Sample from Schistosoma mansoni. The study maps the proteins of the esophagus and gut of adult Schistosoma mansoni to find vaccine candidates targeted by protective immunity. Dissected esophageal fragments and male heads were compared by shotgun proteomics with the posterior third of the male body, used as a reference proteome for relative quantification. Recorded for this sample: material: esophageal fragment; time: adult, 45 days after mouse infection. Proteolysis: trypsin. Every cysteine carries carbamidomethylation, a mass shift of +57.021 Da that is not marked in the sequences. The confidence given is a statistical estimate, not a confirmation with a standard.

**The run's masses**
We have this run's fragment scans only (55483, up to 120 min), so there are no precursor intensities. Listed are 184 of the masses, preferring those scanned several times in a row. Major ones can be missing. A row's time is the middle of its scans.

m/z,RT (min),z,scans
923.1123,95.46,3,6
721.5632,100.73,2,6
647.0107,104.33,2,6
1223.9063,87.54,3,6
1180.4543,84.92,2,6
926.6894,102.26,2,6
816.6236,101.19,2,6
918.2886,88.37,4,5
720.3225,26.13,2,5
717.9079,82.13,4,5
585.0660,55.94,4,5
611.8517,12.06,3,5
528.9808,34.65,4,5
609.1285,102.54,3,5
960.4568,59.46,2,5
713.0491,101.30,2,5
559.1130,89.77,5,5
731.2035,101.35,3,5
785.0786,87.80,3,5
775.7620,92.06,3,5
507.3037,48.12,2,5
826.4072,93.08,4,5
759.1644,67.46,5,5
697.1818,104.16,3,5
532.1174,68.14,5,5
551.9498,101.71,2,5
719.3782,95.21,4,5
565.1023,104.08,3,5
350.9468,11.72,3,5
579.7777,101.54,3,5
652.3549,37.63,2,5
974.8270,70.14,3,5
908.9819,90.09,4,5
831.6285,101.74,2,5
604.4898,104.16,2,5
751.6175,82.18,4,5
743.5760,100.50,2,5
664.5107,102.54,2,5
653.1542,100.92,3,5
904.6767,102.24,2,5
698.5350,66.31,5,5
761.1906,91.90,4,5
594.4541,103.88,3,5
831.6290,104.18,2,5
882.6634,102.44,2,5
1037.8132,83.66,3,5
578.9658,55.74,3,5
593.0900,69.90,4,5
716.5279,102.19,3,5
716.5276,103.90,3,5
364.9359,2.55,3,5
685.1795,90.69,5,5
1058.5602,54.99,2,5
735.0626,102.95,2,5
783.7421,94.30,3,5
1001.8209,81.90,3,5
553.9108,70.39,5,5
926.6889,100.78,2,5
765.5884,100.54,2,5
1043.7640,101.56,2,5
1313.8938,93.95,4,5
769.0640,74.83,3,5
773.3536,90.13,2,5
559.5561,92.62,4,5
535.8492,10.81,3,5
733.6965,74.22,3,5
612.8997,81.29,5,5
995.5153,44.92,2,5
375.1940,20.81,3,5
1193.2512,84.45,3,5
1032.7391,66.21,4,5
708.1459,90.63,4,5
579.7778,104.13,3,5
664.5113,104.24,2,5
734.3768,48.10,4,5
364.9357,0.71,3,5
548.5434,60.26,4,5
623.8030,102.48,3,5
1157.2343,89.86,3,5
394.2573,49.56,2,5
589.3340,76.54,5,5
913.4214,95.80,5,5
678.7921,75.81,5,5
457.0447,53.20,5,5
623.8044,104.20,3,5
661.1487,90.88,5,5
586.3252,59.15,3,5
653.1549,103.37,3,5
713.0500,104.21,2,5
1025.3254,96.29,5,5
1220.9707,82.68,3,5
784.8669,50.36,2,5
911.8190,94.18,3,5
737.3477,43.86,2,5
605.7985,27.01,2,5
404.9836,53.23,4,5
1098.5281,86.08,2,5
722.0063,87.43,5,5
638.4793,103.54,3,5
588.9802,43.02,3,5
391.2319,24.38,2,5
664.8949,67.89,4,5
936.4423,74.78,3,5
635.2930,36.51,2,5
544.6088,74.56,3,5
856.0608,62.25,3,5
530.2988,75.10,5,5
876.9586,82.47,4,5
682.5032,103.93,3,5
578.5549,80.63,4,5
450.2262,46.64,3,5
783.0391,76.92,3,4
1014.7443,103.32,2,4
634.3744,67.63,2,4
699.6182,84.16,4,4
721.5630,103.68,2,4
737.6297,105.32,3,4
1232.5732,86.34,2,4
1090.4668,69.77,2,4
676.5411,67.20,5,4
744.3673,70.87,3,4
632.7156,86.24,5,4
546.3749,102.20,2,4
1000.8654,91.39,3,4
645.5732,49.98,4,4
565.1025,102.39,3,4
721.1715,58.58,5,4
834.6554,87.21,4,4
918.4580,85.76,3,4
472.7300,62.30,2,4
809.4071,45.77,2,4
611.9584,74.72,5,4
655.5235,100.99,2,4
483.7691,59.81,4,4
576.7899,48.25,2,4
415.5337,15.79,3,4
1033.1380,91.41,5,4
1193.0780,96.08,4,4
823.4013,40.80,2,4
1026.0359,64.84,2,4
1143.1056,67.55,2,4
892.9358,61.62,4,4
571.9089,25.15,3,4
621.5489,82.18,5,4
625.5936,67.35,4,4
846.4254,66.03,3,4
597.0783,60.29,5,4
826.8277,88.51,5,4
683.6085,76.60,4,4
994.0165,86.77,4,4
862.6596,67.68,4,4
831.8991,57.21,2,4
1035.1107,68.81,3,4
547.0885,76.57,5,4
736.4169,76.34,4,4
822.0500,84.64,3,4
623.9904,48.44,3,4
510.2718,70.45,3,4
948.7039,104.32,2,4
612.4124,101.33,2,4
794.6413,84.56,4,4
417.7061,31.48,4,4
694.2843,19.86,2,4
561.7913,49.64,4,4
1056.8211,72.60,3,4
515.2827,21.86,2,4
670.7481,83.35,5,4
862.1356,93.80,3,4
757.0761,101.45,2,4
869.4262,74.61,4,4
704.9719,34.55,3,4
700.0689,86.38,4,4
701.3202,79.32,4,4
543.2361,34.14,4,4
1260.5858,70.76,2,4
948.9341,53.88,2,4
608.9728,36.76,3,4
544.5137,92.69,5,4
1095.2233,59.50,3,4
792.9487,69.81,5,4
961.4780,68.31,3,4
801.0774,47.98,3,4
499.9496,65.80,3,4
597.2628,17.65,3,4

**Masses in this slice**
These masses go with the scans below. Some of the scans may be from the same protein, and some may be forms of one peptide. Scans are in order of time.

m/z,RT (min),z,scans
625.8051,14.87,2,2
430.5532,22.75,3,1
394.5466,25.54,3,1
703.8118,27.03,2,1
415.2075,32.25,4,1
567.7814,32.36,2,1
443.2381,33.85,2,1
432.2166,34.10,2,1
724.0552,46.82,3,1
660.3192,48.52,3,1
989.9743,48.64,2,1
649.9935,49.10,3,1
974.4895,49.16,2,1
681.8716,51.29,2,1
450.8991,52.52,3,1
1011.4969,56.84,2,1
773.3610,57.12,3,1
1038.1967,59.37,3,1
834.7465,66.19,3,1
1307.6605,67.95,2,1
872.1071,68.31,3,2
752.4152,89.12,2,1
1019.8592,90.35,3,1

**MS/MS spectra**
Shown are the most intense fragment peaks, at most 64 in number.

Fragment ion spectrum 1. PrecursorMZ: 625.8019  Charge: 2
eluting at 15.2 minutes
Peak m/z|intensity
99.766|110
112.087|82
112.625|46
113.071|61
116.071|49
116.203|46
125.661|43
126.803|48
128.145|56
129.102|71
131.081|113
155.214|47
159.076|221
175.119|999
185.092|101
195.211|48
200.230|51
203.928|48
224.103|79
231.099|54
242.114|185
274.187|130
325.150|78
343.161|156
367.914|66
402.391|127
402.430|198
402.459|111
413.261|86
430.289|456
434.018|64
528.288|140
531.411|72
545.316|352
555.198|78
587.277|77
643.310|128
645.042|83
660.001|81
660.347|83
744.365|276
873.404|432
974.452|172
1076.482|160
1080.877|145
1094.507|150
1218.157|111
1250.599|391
Best candidate: ASTTETDDVRR
How sure: very strong
Source protein: Succinate dehydrogenase assembly factor 2, mitochondrial (G4VFH6)
Fragment matches:
ion	m/z
R-NH3 immonium	112.09
a2	131.08
b2	159.08
y1	175.12
int TE	231.10
b3-H2O	242.11
b4-H2O	343.16
y3-NH3	413.26
y3	430.29
y4-NH3	528.29
y4	545.32
y5-NH3	643.31
y5	660.35
y6-NH3	744.37
y7-NH3	873.40
y8-NH3	974.45
b10	1076.48
precursor	1250.60

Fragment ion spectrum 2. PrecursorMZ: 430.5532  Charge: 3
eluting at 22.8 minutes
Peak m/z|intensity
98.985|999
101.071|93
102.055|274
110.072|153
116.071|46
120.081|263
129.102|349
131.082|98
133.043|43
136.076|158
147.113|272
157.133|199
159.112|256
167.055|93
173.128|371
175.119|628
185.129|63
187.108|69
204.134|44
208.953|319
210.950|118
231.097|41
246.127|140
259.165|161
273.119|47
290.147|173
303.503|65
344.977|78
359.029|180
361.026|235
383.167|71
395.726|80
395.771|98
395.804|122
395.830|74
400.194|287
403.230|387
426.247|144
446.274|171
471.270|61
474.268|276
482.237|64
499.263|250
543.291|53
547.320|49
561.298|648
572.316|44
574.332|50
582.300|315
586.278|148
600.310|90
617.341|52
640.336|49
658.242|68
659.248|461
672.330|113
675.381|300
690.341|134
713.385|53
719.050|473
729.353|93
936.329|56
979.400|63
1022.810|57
Best candidate: QRDVTESAIDR
How sure: very strong
Source protein: Calcium load-activated calcium channel (A0A3Q0KV56)
Fragment matches:
ion	m/z
a1	101.07
E immonium	102.06
y1	175.12
y2-NH3	273.12
y2	290.15
b3-NH3	383.17
b3	400.19
y3	403.23
a4	471.27
y4	474.27
b4-NH3	482.24
b4	499.26
y5-H2O	543.29
y5	561.30
a5	572.32
b5-H2O	582.30
b5	600.31
y6-H2O	672.33
y6	690.34
b6	729.35

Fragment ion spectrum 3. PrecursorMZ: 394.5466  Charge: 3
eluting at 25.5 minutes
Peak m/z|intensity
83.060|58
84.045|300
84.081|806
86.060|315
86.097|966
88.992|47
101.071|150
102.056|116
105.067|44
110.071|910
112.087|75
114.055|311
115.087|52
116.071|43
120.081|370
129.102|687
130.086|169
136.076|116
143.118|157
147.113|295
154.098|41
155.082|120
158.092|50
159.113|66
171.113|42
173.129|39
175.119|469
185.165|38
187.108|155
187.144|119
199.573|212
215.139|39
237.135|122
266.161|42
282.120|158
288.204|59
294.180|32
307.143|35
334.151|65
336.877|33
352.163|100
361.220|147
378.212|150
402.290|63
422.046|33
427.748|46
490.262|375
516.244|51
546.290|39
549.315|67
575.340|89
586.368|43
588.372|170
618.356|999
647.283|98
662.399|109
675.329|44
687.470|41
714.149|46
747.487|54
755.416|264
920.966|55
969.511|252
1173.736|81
Best candidate: (+42.01)-AVDVHKEVSR
How sure: very strong
Source protein: Adducin related protein (G4V7X9)
Fragment matches:
ion	m/z
E-H2O immonium	84.05
K-NH3 immonium	84.08
a1	86.06
E immonium	102.06
H immonium	110.07
R-NH3 immonium	112.09
b1	114.06
y1-NH3	158.09
y1	175.12
int DVH	352.16
y3	361.22
y6++	378.21
y7++	427.75
y4	490.26
y5	618.36
y6	755.42
y8	969.51

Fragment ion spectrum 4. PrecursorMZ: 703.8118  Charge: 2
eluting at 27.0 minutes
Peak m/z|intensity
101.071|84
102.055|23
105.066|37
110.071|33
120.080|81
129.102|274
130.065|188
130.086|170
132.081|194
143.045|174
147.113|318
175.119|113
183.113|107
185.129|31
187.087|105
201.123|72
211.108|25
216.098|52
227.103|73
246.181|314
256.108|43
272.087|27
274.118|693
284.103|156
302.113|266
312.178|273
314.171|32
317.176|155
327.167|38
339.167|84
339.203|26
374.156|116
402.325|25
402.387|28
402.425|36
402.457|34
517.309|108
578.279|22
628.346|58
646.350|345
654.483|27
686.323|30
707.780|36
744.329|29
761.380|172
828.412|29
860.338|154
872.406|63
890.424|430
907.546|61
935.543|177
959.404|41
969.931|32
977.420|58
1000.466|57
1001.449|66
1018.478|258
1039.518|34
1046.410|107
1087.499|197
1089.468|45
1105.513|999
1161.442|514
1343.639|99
Best candidate: DWSQEDERDVK
How sure: very strong
Source protein: Succinate--CoA ligase [ADP-forming] subunit beta, mitochondrial (A0A3Q0KS94)
Fragment matches:
ion	m/z
Q immonium	101.07
E immonium	102.06
y1-H2O	129.10
y1-NH3	130.09
y1	147.11
int SQ	216.10
y2	246.18
a2	274.12
b2-H2O	284.10
b2	302.11
y4	517.31
y5-H2O	628.35
y5	646.35
y6	761.38
y7-H2O	872.41
y7	890.42
y8-H2O	1000.47
y8-NH3	1001.45
y8	1018.48
b8	1046.41
y9-H2O	1087.50
y9	1105.51
b9	1161.44

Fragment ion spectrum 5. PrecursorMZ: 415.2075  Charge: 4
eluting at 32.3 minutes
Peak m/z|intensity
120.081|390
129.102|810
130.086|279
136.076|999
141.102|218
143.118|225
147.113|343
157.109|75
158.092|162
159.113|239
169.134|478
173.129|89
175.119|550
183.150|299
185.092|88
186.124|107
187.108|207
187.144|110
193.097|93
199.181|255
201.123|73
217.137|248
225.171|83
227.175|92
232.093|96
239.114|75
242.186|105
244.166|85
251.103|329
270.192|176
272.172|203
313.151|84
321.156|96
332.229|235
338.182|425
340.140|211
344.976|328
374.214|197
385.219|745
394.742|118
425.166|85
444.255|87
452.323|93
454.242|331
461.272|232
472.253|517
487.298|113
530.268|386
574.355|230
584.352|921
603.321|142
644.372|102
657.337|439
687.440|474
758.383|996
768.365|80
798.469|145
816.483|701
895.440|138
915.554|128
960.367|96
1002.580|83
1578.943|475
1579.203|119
Best candidate: RLDSAGYHTGYVYR
How sure: very strong
Source protein: Adducin related protein (G4V7X9)
Fragment matches:
ion	m/z
Y immonium	136.08
y1-H2O	157.11
y1-NH3	158.09
y1	175.12
b2	270.19
y2-NH3	321.16
y2	338.18
b3	385.22
a4	444.26
b4-H2O	454.24
b4	472.25
y5	657.34
y6	758.38
y7	895.44
Probable second peptide in the scan: VSGSVELLEGKK/3 at m/z 415.91, with y1 147.11, b2 187.11, y3 332.23, y4 461.27, y5 574.36, y6 687.44, y7 816.48, y8 915.55, y9 1002.58

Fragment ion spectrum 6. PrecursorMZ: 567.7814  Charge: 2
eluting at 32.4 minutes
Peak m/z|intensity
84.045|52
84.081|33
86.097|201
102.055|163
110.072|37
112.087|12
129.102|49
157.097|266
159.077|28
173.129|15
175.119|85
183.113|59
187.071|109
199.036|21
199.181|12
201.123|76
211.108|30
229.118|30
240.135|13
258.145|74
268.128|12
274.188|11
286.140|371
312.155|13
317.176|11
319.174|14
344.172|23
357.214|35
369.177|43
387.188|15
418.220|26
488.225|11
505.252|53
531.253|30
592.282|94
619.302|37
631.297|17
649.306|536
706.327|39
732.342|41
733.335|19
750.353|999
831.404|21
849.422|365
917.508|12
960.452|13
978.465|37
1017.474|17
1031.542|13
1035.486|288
Best candidate: VGEVTGSSGWR
How sure: very strong
Source protein: Adducin related protein (G4V7X9)
Fragment matches:
ion	m/z
E-H2O immonium	84.05
E immonium	102.06
R-NH3 immonium	112.09
a2	129.10
b2	157.10
int TG	159.08
int VT-CO	173.13
y1	175.12
int VT-H2O	183.11
int GE	187.07
int VT	201.12
int EV-H2O	211.11
int EV	229.12
a3	258.15
b3-H2O	268.13
b3	286.14
y2-NH3	344.17
int GEVT	387.19
y3	418.22
y4-NH3	488.23
y4	505.25
y5	592.28
y6-H2O	631.30
y6	649.31
y7-H2O	732.34
y7	750.35
y8-H2O	831.40
y8	849.42
y9	978.47
y10-H2O	1017.47
y10	1035.49

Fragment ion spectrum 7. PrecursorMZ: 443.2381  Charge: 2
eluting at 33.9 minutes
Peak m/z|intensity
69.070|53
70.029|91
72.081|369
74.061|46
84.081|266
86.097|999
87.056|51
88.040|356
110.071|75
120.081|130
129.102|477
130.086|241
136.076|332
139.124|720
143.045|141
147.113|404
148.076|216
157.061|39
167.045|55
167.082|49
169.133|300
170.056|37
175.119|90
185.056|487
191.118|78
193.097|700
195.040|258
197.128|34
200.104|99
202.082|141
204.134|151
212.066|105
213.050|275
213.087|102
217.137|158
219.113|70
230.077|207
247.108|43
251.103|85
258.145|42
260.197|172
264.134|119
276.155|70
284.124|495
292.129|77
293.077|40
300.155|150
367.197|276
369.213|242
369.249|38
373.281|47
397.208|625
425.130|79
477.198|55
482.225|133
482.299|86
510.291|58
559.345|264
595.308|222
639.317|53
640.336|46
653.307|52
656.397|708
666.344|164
Best candidate: DNPDALIK
How sure: strong
Source protein: Succinate--CoA ligase [ADP-forming] subunit beta, mitochondrial (A0A3Q0KS94)
Fragment matches:
ion	m/z
K-NH3 immonium	84.08
L/I immonium	86.10
N immonium	87.06
a1	88.04
y1-H2O	129.10
y1-NH3	130.09
y1	147.11
a2	202.08
b2-H2O	212.07
b2-NH3	213.05
b2	230.08
y2	260.20
int PDA	284.12
int DAL	300.16
y3	373.28
int PDAL	397.21
b4-NH3	425.13
int PDALI	510.29
y5	559.35
y6	656.40

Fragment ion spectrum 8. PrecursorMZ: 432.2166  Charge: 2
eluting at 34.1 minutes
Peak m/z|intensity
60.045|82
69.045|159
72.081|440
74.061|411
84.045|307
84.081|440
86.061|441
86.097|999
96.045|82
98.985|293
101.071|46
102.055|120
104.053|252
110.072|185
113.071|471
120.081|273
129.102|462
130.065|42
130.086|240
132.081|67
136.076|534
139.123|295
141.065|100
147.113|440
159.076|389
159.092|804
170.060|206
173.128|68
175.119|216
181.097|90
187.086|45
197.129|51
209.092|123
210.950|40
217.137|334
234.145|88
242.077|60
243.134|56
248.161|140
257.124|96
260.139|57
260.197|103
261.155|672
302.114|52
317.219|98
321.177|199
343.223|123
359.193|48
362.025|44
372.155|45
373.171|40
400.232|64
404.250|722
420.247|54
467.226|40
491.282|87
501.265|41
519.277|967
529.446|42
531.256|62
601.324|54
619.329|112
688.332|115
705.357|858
Best candidate: GTWDSGLK
How sure: very strong
Source protein: Succinate--CoA ligase [ADP-forming] subunit beta, mitochondrial (A0A3Q0KS94)
Fragment matches:
ion	m/z
S immonium	60.05
T immonium	74.06
K-NH3 immonium	84.08
L/I immonium	86.10
y1-H2O	129.10
y1-NH3	130.09
b2-H2O	141.07
y1	147.11
b2	159.08
W immonium	159.09
y5++	260.14
y2	260.20
int WD	302.11
y3	317.22
int DSGL	373.17
y4	404.25
y5-H2O	501.27
y5	519.28
y6-NH3	688.33
y6	705.36

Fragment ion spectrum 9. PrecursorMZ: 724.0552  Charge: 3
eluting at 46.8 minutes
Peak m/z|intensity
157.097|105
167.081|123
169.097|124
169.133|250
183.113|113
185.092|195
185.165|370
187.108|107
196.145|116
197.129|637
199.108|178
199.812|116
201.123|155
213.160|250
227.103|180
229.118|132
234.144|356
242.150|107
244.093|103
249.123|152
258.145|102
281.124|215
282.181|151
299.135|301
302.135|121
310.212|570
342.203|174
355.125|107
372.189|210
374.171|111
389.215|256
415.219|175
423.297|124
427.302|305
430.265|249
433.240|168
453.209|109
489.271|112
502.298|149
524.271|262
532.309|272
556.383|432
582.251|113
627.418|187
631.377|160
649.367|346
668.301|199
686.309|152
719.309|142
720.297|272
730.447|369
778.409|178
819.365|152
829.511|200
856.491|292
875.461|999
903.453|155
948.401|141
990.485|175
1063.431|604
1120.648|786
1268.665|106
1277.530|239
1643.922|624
Best candidate: LDPSNPPSLEPGHVVVVGAASK
How sure: strong
Source protein: Adducin related protein (G4V7X9)
Fragment matches:
ion	m/z
a2	201.12
b2	229.12
y2	234.14
y6-NH3++	258.15
int PSN-H2O	281.12
int PSN	299.14
y5	433.24
int PPSLE	524.27
y6	532.31
y7	631.38
y8	730.45
y9	829.51
b9-H2O	903.45
y12	1120.65
y17	1643.92
Probable second peptide in the scan: QINDEHVEDVDPEFLNQK/3 at m/z 723.67, with b2 242.15, y3 389.22, y4 502.30, y5 649.37, y6 778.41, y7 875.46, y8 990.49

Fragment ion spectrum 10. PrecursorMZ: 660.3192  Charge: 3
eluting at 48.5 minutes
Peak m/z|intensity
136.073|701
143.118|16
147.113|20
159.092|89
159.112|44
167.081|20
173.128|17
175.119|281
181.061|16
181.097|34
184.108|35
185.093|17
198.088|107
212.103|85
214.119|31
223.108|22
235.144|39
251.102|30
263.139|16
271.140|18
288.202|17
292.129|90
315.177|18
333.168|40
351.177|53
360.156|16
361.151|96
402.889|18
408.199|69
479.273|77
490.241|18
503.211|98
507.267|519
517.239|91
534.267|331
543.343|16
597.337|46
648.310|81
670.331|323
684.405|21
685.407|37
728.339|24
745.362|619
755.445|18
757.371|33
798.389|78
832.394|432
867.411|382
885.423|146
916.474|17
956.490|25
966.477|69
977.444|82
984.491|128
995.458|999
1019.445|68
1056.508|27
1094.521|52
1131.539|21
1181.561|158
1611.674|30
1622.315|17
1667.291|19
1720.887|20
Best candidate: HNVGVYQSVYSPNPFDR
How sure: very strong
Source protein: Adducin related protein (G4V7X9)
Fragment matches:
ion	m/z
int SP-H2O	167.08
y1	175.12
int PN-CO	184.11
int SP	185.09
int PN	212.10
int NV	214.12
int YS-CO	223.11
int VY-CO	235.14
int YS	251.10
int VY	263.14
int NVG	271.14
int YQ	292.13
b3-H2O	333.17
b3	351.18
int PFD	360.16
b4	408.20
a5	479.27
b5-NH3	490.24
b5	507.27
y4-NH3	517.24
y4	534.27
y5	648.31
b6	670.33
y6-NH3	728.34
y6	745.36
b7	798.39
y7	832.39
b8-H2O	867.41
b8	885.42
a9	956.49
b9-H2O	966.48
y8-H2O	977.44
b9	984.49
y8	995.46
y9	1094.52
y10	1181.56

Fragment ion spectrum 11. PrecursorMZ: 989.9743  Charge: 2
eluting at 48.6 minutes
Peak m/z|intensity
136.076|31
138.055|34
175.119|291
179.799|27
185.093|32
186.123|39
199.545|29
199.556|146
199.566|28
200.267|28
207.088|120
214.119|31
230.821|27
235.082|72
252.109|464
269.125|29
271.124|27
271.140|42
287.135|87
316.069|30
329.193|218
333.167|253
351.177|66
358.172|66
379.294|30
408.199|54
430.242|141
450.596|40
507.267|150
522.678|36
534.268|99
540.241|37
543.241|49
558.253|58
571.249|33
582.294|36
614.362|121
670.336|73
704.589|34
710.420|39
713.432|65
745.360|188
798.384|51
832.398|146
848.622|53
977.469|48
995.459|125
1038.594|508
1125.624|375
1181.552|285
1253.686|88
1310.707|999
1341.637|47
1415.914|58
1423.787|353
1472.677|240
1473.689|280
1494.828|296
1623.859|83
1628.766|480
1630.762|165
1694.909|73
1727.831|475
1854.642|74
Same neutral mass as scan 10, in a different charge state and at about the same time. Shared peaks include scan 10's b6, b7, y1, y4, y6, y7, y8 and y10.
Best candidate: HNVGVYQSVYSPNPFDR
How sure: very strong
Source protein: Adducin related protein (G4V7X9)
Fragment matches:
ion	m/z
Y immonium	136.08
y1	175.12
int SP	185.09
int NV-CO	186.12
int NV	214.12
b2-NH3	235.08
b2	252.11
int NVG	271.14
b3-H2O	333.17
b3	351.18
b4	408.20
b5	507.27
y4	534.27
int PNPFD	571.25
b6	670.34
y6	745.36
b7	798.38
y7	832.40
y8	995.46
y10	1181.55
y12	1472.68
y12 isotope	1473.69
y14	1628.77
y15	1727.83

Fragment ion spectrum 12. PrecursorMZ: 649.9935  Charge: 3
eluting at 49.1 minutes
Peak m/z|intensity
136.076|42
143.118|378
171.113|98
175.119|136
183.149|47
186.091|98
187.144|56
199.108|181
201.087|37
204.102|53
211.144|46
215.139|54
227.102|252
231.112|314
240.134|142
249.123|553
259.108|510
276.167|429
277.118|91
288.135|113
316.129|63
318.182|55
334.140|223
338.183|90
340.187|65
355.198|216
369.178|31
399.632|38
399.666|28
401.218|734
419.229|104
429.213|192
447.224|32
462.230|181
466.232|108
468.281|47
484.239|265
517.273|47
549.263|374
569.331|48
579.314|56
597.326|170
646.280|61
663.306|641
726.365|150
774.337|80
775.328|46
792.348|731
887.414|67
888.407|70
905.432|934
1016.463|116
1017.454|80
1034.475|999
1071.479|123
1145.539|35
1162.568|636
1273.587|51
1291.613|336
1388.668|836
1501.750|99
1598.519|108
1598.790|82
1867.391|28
Best candidate: EFGILPEKELENSGETR
How sure: very strong
Source protein: Succinate--CoA ligase [ADP-forming] subunit beta, mitochondrial (A0A3Q0KS94)
Fragment matches:
ion	m/z
int GI-CO	143.12
int GI	171.11
y1	175.12
int LP-CO	183.15
int PE-CO	199.11
int LP	211.14
int PE	227.10
a2	249.12
b2-H2O	259.11
y2	276.17
b2	277.12
b3-H2O	316.13
int FGI	318.18
b3	334.14
int LPE	340.19
int PEK	355.20
a4	419.23
b4-H2O	429.21
b4	447.22
y4	462.23
int LPEK	468.28
int PEKE	484.24
y5	549.26
int PEKEL	597.33
y6-NH3	646.28
y6	663.31
int PEKELE	726.37
y7-H2O	774.34
y7-NH3	775.33
y7	792.35
y8-NH3	888.41
y8	905.43
y9-H2O	1016.46
y9-NH3	1017.45
y9	1034.48
y10-NH3	1145.54
y10	1162.57
y11	1291.61
y12	1388.67
y13	1501.75

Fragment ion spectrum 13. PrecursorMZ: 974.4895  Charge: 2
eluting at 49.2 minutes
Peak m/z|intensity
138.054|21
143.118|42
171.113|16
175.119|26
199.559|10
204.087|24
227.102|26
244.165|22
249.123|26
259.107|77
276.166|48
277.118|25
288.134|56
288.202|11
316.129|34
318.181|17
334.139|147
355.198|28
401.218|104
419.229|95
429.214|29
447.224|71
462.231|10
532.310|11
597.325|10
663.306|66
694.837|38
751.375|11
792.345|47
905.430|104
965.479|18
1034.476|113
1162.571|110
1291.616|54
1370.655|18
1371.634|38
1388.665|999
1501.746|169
Same neutral mass as scan 12, at another charge and at about the same time. Shared peaks include that scan's y6, y7, y8, y9, y10, y11, y12 and y13.
Best candidate: EFGILPEKELENSGETR
How sure: very strong
Source protein: Succinate--CoA ligase [ADP-forming] subunit beta, mitochondrial (A0A3Q0KS94)
Fragment matches:
ion	m/z
int GI-CO	143.12
int GI	171.11
y1	175.12
int PE	227.10
a2	249.12
b2-H2O	259.11
y2	276.17
b2	277.12
b3-H2O	316.13
int FGI	318.18
b3	334.14
int PEK	355.20
a4	419.23
b4-H2O	429.21
b4	447.22
y4	462.23
int PEKEL	597.33
y6	663.31
y12++	694.84
y13++	751.38
y7	792.35
y8	905.43
precursor-H2O++	965.48
y9	1034.48
y10	1162.57
y11	1291.62
y12-H2O	1370.66
y12-NH3	1371.63
y12	1388.67
y13	1501.75

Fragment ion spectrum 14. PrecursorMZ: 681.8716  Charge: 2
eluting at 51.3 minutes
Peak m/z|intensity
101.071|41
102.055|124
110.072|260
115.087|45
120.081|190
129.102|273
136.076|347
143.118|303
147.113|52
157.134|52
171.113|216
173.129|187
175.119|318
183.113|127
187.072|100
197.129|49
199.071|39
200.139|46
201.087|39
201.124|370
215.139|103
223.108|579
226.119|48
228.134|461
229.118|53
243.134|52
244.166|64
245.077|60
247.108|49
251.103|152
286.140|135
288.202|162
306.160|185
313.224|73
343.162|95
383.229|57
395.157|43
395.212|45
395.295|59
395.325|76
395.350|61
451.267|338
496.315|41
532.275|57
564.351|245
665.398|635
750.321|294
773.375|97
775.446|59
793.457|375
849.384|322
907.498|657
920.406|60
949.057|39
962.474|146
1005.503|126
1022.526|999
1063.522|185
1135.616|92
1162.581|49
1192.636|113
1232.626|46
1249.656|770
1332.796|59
Best candidate: IGGLDNQTLYLR
How sure: very strong
Source protein: Tetratricopeptide repeat protein, tpr, putative (A0A3Q0KHI1)
Fragment matches:
ion	m/z
Q immonium	101.07
Y immonium	136.08
a2	143.12
b2	171.11
y1	175.12
int TL-H2O	197.13
a3	200.14
int LD-CO	201.12
int TL	215.14
b3	228.13
int LD	229.12
int GLD	286.14
y2	288.20
int LDN	343.16
y3	451.27
y4	564.35
y5	665.40
y6-H2O	775.45
y6	793.46
y7	907.50
y8-NH3	1005.50
y8	1022.53
y9	1135.62
y10	1192.64
y11-NH3	1232.63
y11	1249.66

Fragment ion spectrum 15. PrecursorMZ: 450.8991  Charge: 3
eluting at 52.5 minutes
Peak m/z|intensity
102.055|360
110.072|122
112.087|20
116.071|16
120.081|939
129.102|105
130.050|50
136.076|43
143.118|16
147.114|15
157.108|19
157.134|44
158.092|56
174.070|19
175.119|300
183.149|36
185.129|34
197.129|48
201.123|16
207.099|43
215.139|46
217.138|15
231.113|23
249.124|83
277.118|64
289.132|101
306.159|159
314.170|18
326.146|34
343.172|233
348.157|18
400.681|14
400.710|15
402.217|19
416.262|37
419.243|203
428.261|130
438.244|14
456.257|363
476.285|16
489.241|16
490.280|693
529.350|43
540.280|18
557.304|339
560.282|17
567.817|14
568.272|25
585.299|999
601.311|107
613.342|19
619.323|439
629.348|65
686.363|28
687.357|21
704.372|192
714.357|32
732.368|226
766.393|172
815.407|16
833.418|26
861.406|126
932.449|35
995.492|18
Best candidate: RGELEFEALMR
How sure: very strong
Source protein: Adducin related protein (G4V7X9)
Fragment matches:
ion	m/z
E immonium	102.06
R-NH3 immonium	112.09
F immonium	120.08
y1-H2O	157.11
int AL-CO	157.13
y1-NH3	158.09
y1	175.12
int AL	185.13
int EF-CO	249.12
int EF	277.12
y2-NH3	289.13
y2	306.16
int EAL	314.17
b3-NH3	326.15
b3	343.17
int FEA	348.16
y3-NH3	402.22
y3	419.24
a4	428.26
b4-H2O	438.24
b4	456.26
y4	490.28
a5	557.30
y9-H2O++	560.28
b5-NH3	568.27
b5	585.30
y5-H2O	601.31
y5	619.32
a6	704.37
b6-H2O	714.36
b6	732.37
y6	766.39
a7	833.42
b7	861.41
b8	932.45

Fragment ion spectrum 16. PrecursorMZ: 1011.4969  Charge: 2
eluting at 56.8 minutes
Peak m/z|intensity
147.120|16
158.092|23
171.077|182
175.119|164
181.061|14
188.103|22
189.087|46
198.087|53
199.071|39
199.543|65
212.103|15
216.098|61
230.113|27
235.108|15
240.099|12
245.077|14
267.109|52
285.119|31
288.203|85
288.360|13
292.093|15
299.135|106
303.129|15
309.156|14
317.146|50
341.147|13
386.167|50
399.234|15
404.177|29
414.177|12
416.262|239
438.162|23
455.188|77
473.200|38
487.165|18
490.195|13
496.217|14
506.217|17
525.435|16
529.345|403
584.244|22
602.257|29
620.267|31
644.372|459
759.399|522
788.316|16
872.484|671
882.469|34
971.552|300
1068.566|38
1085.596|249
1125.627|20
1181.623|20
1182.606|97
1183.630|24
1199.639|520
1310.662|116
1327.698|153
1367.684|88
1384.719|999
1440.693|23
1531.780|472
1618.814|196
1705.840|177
Best candidate: STQSSFGQNNVIDDIQLR
How sure: very strong
Source protein: Succinate dehydrogenase assembly factor 2, mitochondrial (G4VFH6)
Fragment matches:
ion	m/z
y1-NH3	158.09
b2-H2O	171.08
y1	175.12
int QS-CO	188.10
b2	189.09
int QS-H2O	198.09
int TQ-H2O	212.10
int QS	216.10
int TQ	230.11
int SF	235.11
int QSS-H2O	285.12
y2	288.20
b3-H2O	299.14
int QSS	303.13
b3	317.15
b4-H2O	386.17
y3-NH3	399.23
b4	404.18
y3	416.26
b5-H2O	473.20
y4	529.35
b6-H2O	620.27
y5	644.37
y6	759.40
y7	872.48
y8	971.55
y9-NH3	1068.57
y9	1085.60
y10-H2O	1181.62
y10-NH3	1182.61
y10	1199.64
y11-NH3	1310.66
y11	1327.70
y12-NH3	1367.68
y12	1384.72
y13	1531.78
y14	1618.81
y15	1705.84

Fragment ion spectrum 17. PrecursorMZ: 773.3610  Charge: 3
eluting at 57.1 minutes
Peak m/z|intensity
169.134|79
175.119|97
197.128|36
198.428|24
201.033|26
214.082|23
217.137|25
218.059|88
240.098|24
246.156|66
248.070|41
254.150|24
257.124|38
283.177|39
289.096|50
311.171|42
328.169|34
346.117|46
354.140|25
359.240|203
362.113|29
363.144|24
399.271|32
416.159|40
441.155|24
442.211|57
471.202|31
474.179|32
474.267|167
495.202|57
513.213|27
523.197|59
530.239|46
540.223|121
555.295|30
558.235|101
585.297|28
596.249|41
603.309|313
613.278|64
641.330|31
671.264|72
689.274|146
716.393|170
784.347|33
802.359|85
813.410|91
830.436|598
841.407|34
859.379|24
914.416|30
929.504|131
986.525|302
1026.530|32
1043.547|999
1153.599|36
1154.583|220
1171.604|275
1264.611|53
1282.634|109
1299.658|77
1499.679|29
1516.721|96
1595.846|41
Best candidate: SCGGPVMIGCQQGGVNIEDIAR
How sure: very strong
Source protein: Succinate--CoA ligase [ADP-forming] subunit beta, mitochondrial (A0A3Q0KS94)
Fragment matches:
ion	m/z
int PV-CO	169.13
y1	175.12
int PV	197.13
int CG	218.06
y2	246.16
b2	248.07
int GPV	254.15
int QQ	257.12
int CQ	289.10
int GGPV	311.17
int PVM	328.17
int GCQ	346.12
y3	359.24
b4	362.11
b5-H2O	441.16
int GCQQ	474.18
y4	474.27
a6	530.24
b6-H2O	540.22
b6	558.24
y5-H2O	585.30
y5	603.31
y12-H2O++	641.33
b7-H2O	671.26
b7	689.27
y6	716.39
b8-H2O	784.35
b8	802.36
y7-NH3	813.41
y7	830.44
b9	859.38
y8	929.50
y9	986.53
y10-NH3	1026.53
y10	1043.55
y11-H2O	1153.60
y11-NH3	1154.58
y11	1171.60
y12-NH3	1282.63
y12	1299.66
y14-NH3	1499.68
y14	1516.72

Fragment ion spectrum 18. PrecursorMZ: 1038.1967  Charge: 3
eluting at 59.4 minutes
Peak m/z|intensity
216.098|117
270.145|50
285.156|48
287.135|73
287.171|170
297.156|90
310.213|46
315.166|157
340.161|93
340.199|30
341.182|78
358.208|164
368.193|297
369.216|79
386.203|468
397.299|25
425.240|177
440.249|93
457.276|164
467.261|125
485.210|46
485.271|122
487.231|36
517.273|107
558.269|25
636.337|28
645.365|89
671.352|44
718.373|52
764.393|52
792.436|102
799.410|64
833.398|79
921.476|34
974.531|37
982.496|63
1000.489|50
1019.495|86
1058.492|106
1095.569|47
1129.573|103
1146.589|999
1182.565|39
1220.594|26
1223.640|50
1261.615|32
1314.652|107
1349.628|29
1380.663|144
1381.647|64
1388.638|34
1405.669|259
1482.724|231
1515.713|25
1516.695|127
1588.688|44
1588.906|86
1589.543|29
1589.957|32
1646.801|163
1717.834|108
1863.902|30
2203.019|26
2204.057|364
Best candidate: TGGVAVPLVDPNQFALQGSDPQEFKNQQK
How sure: very strong
Source protein: Adducin related protein (G4V7X9)
Fragment matches:
ion	m/z
b3	216.10
int GGVA	285.16
a4	287.17
b4-H2O	297.16
int VPL	310.21
b4	315.17
int PNQ	340.16
a5	358.21
b5-H2O	368.19
b5	386.20
int PLVD	425.24
a6	457.28
b6-H2O	467.26
b6	485.27
int PNQF	487.23
y4	517.27
int PNQFA	558.27
int PLVDPN	636.34
y5	645.37
int PNQFAL	671.35
y6	792.44
y7	921.48
y9-NH3	1129.57
y9	1146.59
y10	1261.62
y23++	1314.65
y12-NH3	1388.64
y12	1405.67
y13-H2O	1515.71
y13-NH3	1516.70
y14	1646.80
y15	1717.83
y19	2204.06

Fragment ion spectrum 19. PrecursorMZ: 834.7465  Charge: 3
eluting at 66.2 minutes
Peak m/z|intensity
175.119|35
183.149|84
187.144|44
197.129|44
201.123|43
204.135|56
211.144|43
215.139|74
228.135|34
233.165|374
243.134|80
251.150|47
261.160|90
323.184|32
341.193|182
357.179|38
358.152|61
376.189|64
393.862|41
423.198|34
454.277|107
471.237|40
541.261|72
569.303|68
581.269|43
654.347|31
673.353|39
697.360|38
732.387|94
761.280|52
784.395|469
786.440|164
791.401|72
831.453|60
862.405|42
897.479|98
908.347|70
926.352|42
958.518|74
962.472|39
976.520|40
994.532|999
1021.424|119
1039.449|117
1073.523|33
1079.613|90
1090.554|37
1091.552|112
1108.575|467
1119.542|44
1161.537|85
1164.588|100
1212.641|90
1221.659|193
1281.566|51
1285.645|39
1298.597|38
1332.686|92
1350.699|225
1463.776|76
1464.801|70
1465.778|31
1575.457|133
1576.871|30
Best candidate: LFDSSDCTLLEINPISQDIHGK
How sure: very strong
Source protein: Succinate--CoA ligase [ADP-forming] subunit beta, mitochondrial (A0A3Q0KS94)
Fragment matches:
ion	m/z
int PI-CO	183.15
int TL-CO	187.14
int TL-H2O	197.13
int IS	201.12
y2	204.14
int PI	211.14
int TL	215.14
int IN	228.14
a2	233.17
int LE	243.13
int IH	251.15
b2	261.16
y3-H2O	323.18
y3	341.19
int EIN	357.18
b3	376.19
int DIHG	423.20
y4	454.28
int PISQD	541.26
y5	569.30
int PISQDI	654.35
y6	697.36
y7	784.40
y8	897.48
b8-H2O	908.35
b8	926.35
y9-H2O	976.52
y9	994.53
b9-H2O	1021.42
b9	1039.45
y10-H2O	1090.55
y10-NH3	1091.55
y10	1108.58
y11	1221.66
b11	1281.57
y12-H2O	1332.69
y12	1350.70
y13	1463.78
y14	1576.87
Probable second peptide in the scan: GYHLIVENSPGHYGALYDEEQMVQMAVQR/4 at m/z 834.39, with y1 175.12, b3 358.15, b4 471.24, y6 732.39, y7 831.45

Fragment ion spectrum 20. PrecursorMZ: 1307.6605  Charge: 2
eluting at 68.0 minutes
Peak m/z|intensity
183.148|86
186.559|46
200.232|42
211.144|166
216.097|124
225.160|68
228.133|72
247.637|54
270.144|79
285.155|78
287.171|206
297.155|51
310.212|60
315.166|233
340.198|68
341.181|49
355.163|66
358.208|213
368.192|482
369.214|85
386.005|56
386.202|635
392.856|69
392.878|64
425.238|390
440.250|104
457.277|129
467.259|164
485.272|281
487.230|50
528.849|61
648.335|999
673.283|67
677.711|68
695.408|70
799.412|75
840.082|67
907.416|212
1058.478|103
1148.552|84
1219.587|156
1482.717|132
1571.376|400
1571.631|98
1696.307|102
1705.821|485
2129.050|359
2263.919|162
Compared with scan 18, this peptide measures about 498.26 Da lighter. Shared peaks include scan 18's b3, b4, b5 and b6. Shifted by that mass: scan 18's y9 to 648.34 (y5 here), y12 to 907.42 (y8 here), y14 to 1148.55 (y10 here), y15 to 1219.59 (y11 here), y19 to 1705.82 (y15 here).
Best candidate: TGGVAVPLVDPNQFALQGSDPQEFK
How sure: strong
Source protein: Adducin related protein (G4V7X9)
Fragment matches:
ion	m/z
int PL-CO	183.15
int PL	211.14
b3	216.10
int GVA	228.13
int GGVA	285.16
a4	287.17
b4-H2O	297.16
int VPL	310.21
b4	315.17
int PQE	355.16
a5	358.21
b5-H2O	368.19
b5	386.20
int PLVD	425.24
a6	457.28
b6-H2O	467.26
b6	485.27
int PNQF	487.23
y5	648.34
b8	695.41
y8	907.42
y10	1148.55
y11	1219.59
y15	1705.82

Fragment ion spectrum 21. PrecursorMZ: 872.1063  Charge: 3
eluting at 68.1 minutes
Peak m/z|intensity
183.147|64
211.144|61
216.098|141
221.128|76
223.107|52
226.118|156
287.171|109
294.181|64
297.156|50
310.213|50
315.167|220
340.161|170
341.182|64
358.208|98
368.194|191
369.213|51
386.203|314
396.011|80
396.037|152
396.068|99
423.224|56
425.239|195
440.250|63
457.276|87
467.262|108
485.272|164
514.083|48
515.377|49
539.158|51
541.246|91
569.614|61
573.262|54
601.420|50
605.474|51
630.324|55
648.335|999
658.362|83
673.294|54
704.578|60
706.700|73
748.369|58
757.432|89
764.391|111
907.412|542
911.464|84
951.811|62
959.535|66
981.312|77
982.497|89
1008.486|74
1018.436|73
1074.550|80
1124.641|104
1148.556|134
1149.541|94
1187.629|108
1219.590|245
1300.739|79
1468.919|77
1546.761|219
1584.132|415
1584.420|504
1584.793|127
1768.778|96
The same neutral mass as scan 20, in a different charge state and at about the same time. Shared peaks include that scan's b3, b4, b5, b6, y5, y8, y10 and y11.
Best candidate: TGGVAVPLVDPNQFALQGSDPQEFK
How sure: strong
Source protein: Adducin related protein (G4V7X9)
Fragment matches:
ion	m/z
int PL-CO	183.15
int PL	211.14
b3	216.10
int PQ	226.12
a4	287.17
y2	294.18
b4-H2O	297.16
int VPL	310.21
b4	315.17
int PNQ	340.16
a5	358.21
b5-H2O	368.19
b5	386.20
y3	423.22
int PLVD	425.24
a6	457.28
b6-H2O	467.26
b6	485.27
y5-H2O	630.32
y5	648.34
y8	907.41
y18-NH3++	1008.49
y9-NH3	1018.44
y10	1148.56
y11	1219.59

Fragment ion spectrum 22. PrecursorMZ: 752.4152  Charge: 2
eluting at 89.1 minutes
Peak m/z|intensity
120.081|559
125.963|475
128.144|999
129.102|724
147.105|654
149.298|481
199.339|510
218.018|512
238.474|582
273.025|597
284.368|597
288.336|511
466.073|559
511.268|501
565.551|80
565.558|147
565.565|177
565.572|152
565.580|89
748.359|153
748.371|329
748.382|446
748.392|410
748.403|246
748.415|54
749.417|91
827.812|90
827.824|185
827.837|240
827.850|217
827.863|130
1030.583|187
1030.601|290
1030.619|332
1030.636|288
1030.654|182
Best candidate: unassigned

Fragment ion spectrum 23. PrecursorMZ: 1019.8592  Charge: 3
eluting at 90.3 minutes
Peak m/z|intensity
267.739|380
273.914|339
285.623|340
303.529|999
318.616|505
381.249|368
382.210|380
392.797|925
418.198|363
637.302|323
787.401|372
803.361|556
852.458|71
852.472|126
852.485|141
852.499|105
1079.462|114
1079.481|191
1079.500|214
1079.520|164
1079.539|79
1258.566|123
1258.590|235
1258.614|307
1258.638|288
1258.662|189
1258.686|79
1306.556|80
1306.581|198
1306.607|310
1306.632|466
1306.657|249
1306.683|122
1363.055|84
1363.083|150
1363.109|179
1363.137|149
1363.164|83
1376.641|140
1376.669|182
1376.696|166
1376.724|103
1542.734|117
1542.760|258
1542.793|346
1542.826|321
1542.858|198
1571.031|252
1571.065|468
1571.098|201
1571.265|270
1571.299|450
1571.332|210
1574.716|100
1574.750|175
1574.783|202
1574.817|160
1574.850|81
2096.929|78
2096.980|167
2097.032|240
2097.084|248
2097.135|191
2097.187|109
Best candidate: VSRDTDEYLINPIGLLYNELTASSFVK
How sure: weak
Source protein: Adducin related protein (G4V7X9), if the peptide is right
Fragment matches:
ion	m/z
b14++	787.40
b7	803.36
y8	852.49
b9	1079.50
y11	1258.64
b11	1306.63

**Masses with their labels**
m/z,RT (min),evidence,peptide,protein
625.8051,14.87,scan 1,ASTTETDDVRR,"Succinate dehydrogenase assembly factor 2, mitochondrial (G4VFH6)"
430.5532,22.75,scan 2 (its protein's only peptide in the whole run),QRDVTESAIDR,Calcium load-activated calcium channel (A0A3Q0KV56) (rests on one peptide)
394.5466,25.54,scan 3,(+42.01)-AVDVHKEVSR,Adducin related protein (G4V7X9)
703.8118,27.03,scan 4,DWSQEDERDVK,"Succinate--CoA ligase [ADP-forming] subunit beta, mitochondrial (A0A3Q0KS94)"
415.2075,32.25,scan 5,RLDSAGYHTGYVYR,Adducin related protein (G4V7X9)
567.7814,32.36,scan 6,VGEVTGSSGWR,Adducin related protein (G4V7X9)
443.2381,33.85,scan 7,DNPDALIK,"Succinate--CoA ligase [ADP-forming] subunit beta, mitochondrial (A0A3Q0KS94)"
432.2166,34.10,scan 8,GTWDSGLK,"Succinate--CoA ligase [ADP-forming] subunit beta, mitochondrial (A0A3Q0KS94)"
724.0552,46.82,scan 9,LDPSNPPSLEPGHVVVVGAASK,Adducin related protein (G4V7X9)
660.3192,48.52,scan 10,HNVGVYQSVYSPNPFDR,Adducin related protein (G4V7X9)
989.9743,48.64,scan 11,HNVGVYQSVYSPNPFDR,Adducin related protein (G4V7X9)
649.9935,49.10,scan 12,EFGILPEKELENSGETR,"Succinate--CoA ligase [ADP-forming] subunit beta, mitochondrial (A0A3Q0KS94)"
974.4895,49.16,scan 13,EFGILPEKELENSGETR,"Succinate--CoA ligase [ADP-forming] subunit beta, mitochondrial (A0A3Q0KS94)"
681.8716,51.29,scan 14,IGGLDNQTLYLR,"Tetratricopeptide repeat protein, tpr, putative (A0A3Q0KHI1)"
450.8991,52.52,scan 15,RGELEFEALMR,Adducin related protein (G4V7X9)
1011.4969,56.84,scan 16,STQSSFGQNNVIDDIQLR,"Succinate dehydrogenase assembly factor 2, mitochondrial (G4VFH6)"
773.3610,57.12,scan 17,SCGGPVMIGCQQGGVNIEDIAR,"Succinate--CoA ligase [ADP-forming] subunit beta, mitochondrial (A0A3Q0KS94)"
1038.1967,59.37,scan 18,TGGVAVPLVDPNQFALQGSDPQEFKNQQK,Adducin related protein (G4V7X9)
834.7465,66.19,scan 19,LFDSSDCTLLEINPISQDIHGK,"Succinate--CoA ligase [ADP-forming] subunit beta, mitochondrial (A0A3Q0KS94)"
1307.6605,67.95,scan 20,TGGVAVPLVDPNQFALQGSDPQEFK,Adducin related protein (G4V7X9)
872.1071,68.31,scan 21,TGGVAVPLVDPNQFALQGSDPQEFK,Adducin related protein (G4V7X9)
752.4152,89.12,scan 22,not assigned,-
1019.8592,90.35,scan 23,VSRDTDEYLINPIGLLYNELTASSFVK (uncertain),"Adducin related protein (G4V7X9), if the peptide is right"

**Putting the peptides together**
- Scans 1 and 16: 2 peptides of Succinate dehydrogenase assembly factor 2, mitochondrial (G4VFH6). These scans cover residues 37-54 and 59-69 of its 161 residues.
- Scans 3, 5, 6, 9, 10, 11, 15, 18, 20 and 21: 8 peptides of Adducin related protein (G4V7X9). These scans cover residues 2-11, 367-402, 531-559, 610-631 and 640-656 of its 779 residues. Scan 23 may belong here too.
- Scans 4, 7, 8, 12, 13, 17 and 19: 6 peptides of Succinate--CoA ligase [ADP-forming] subunit beta, mitochondrial (A0A3Q0KS94). These scans cover residues 58-74, 93-100, 160-189, 228-249 and 275-285 of its 445 residues.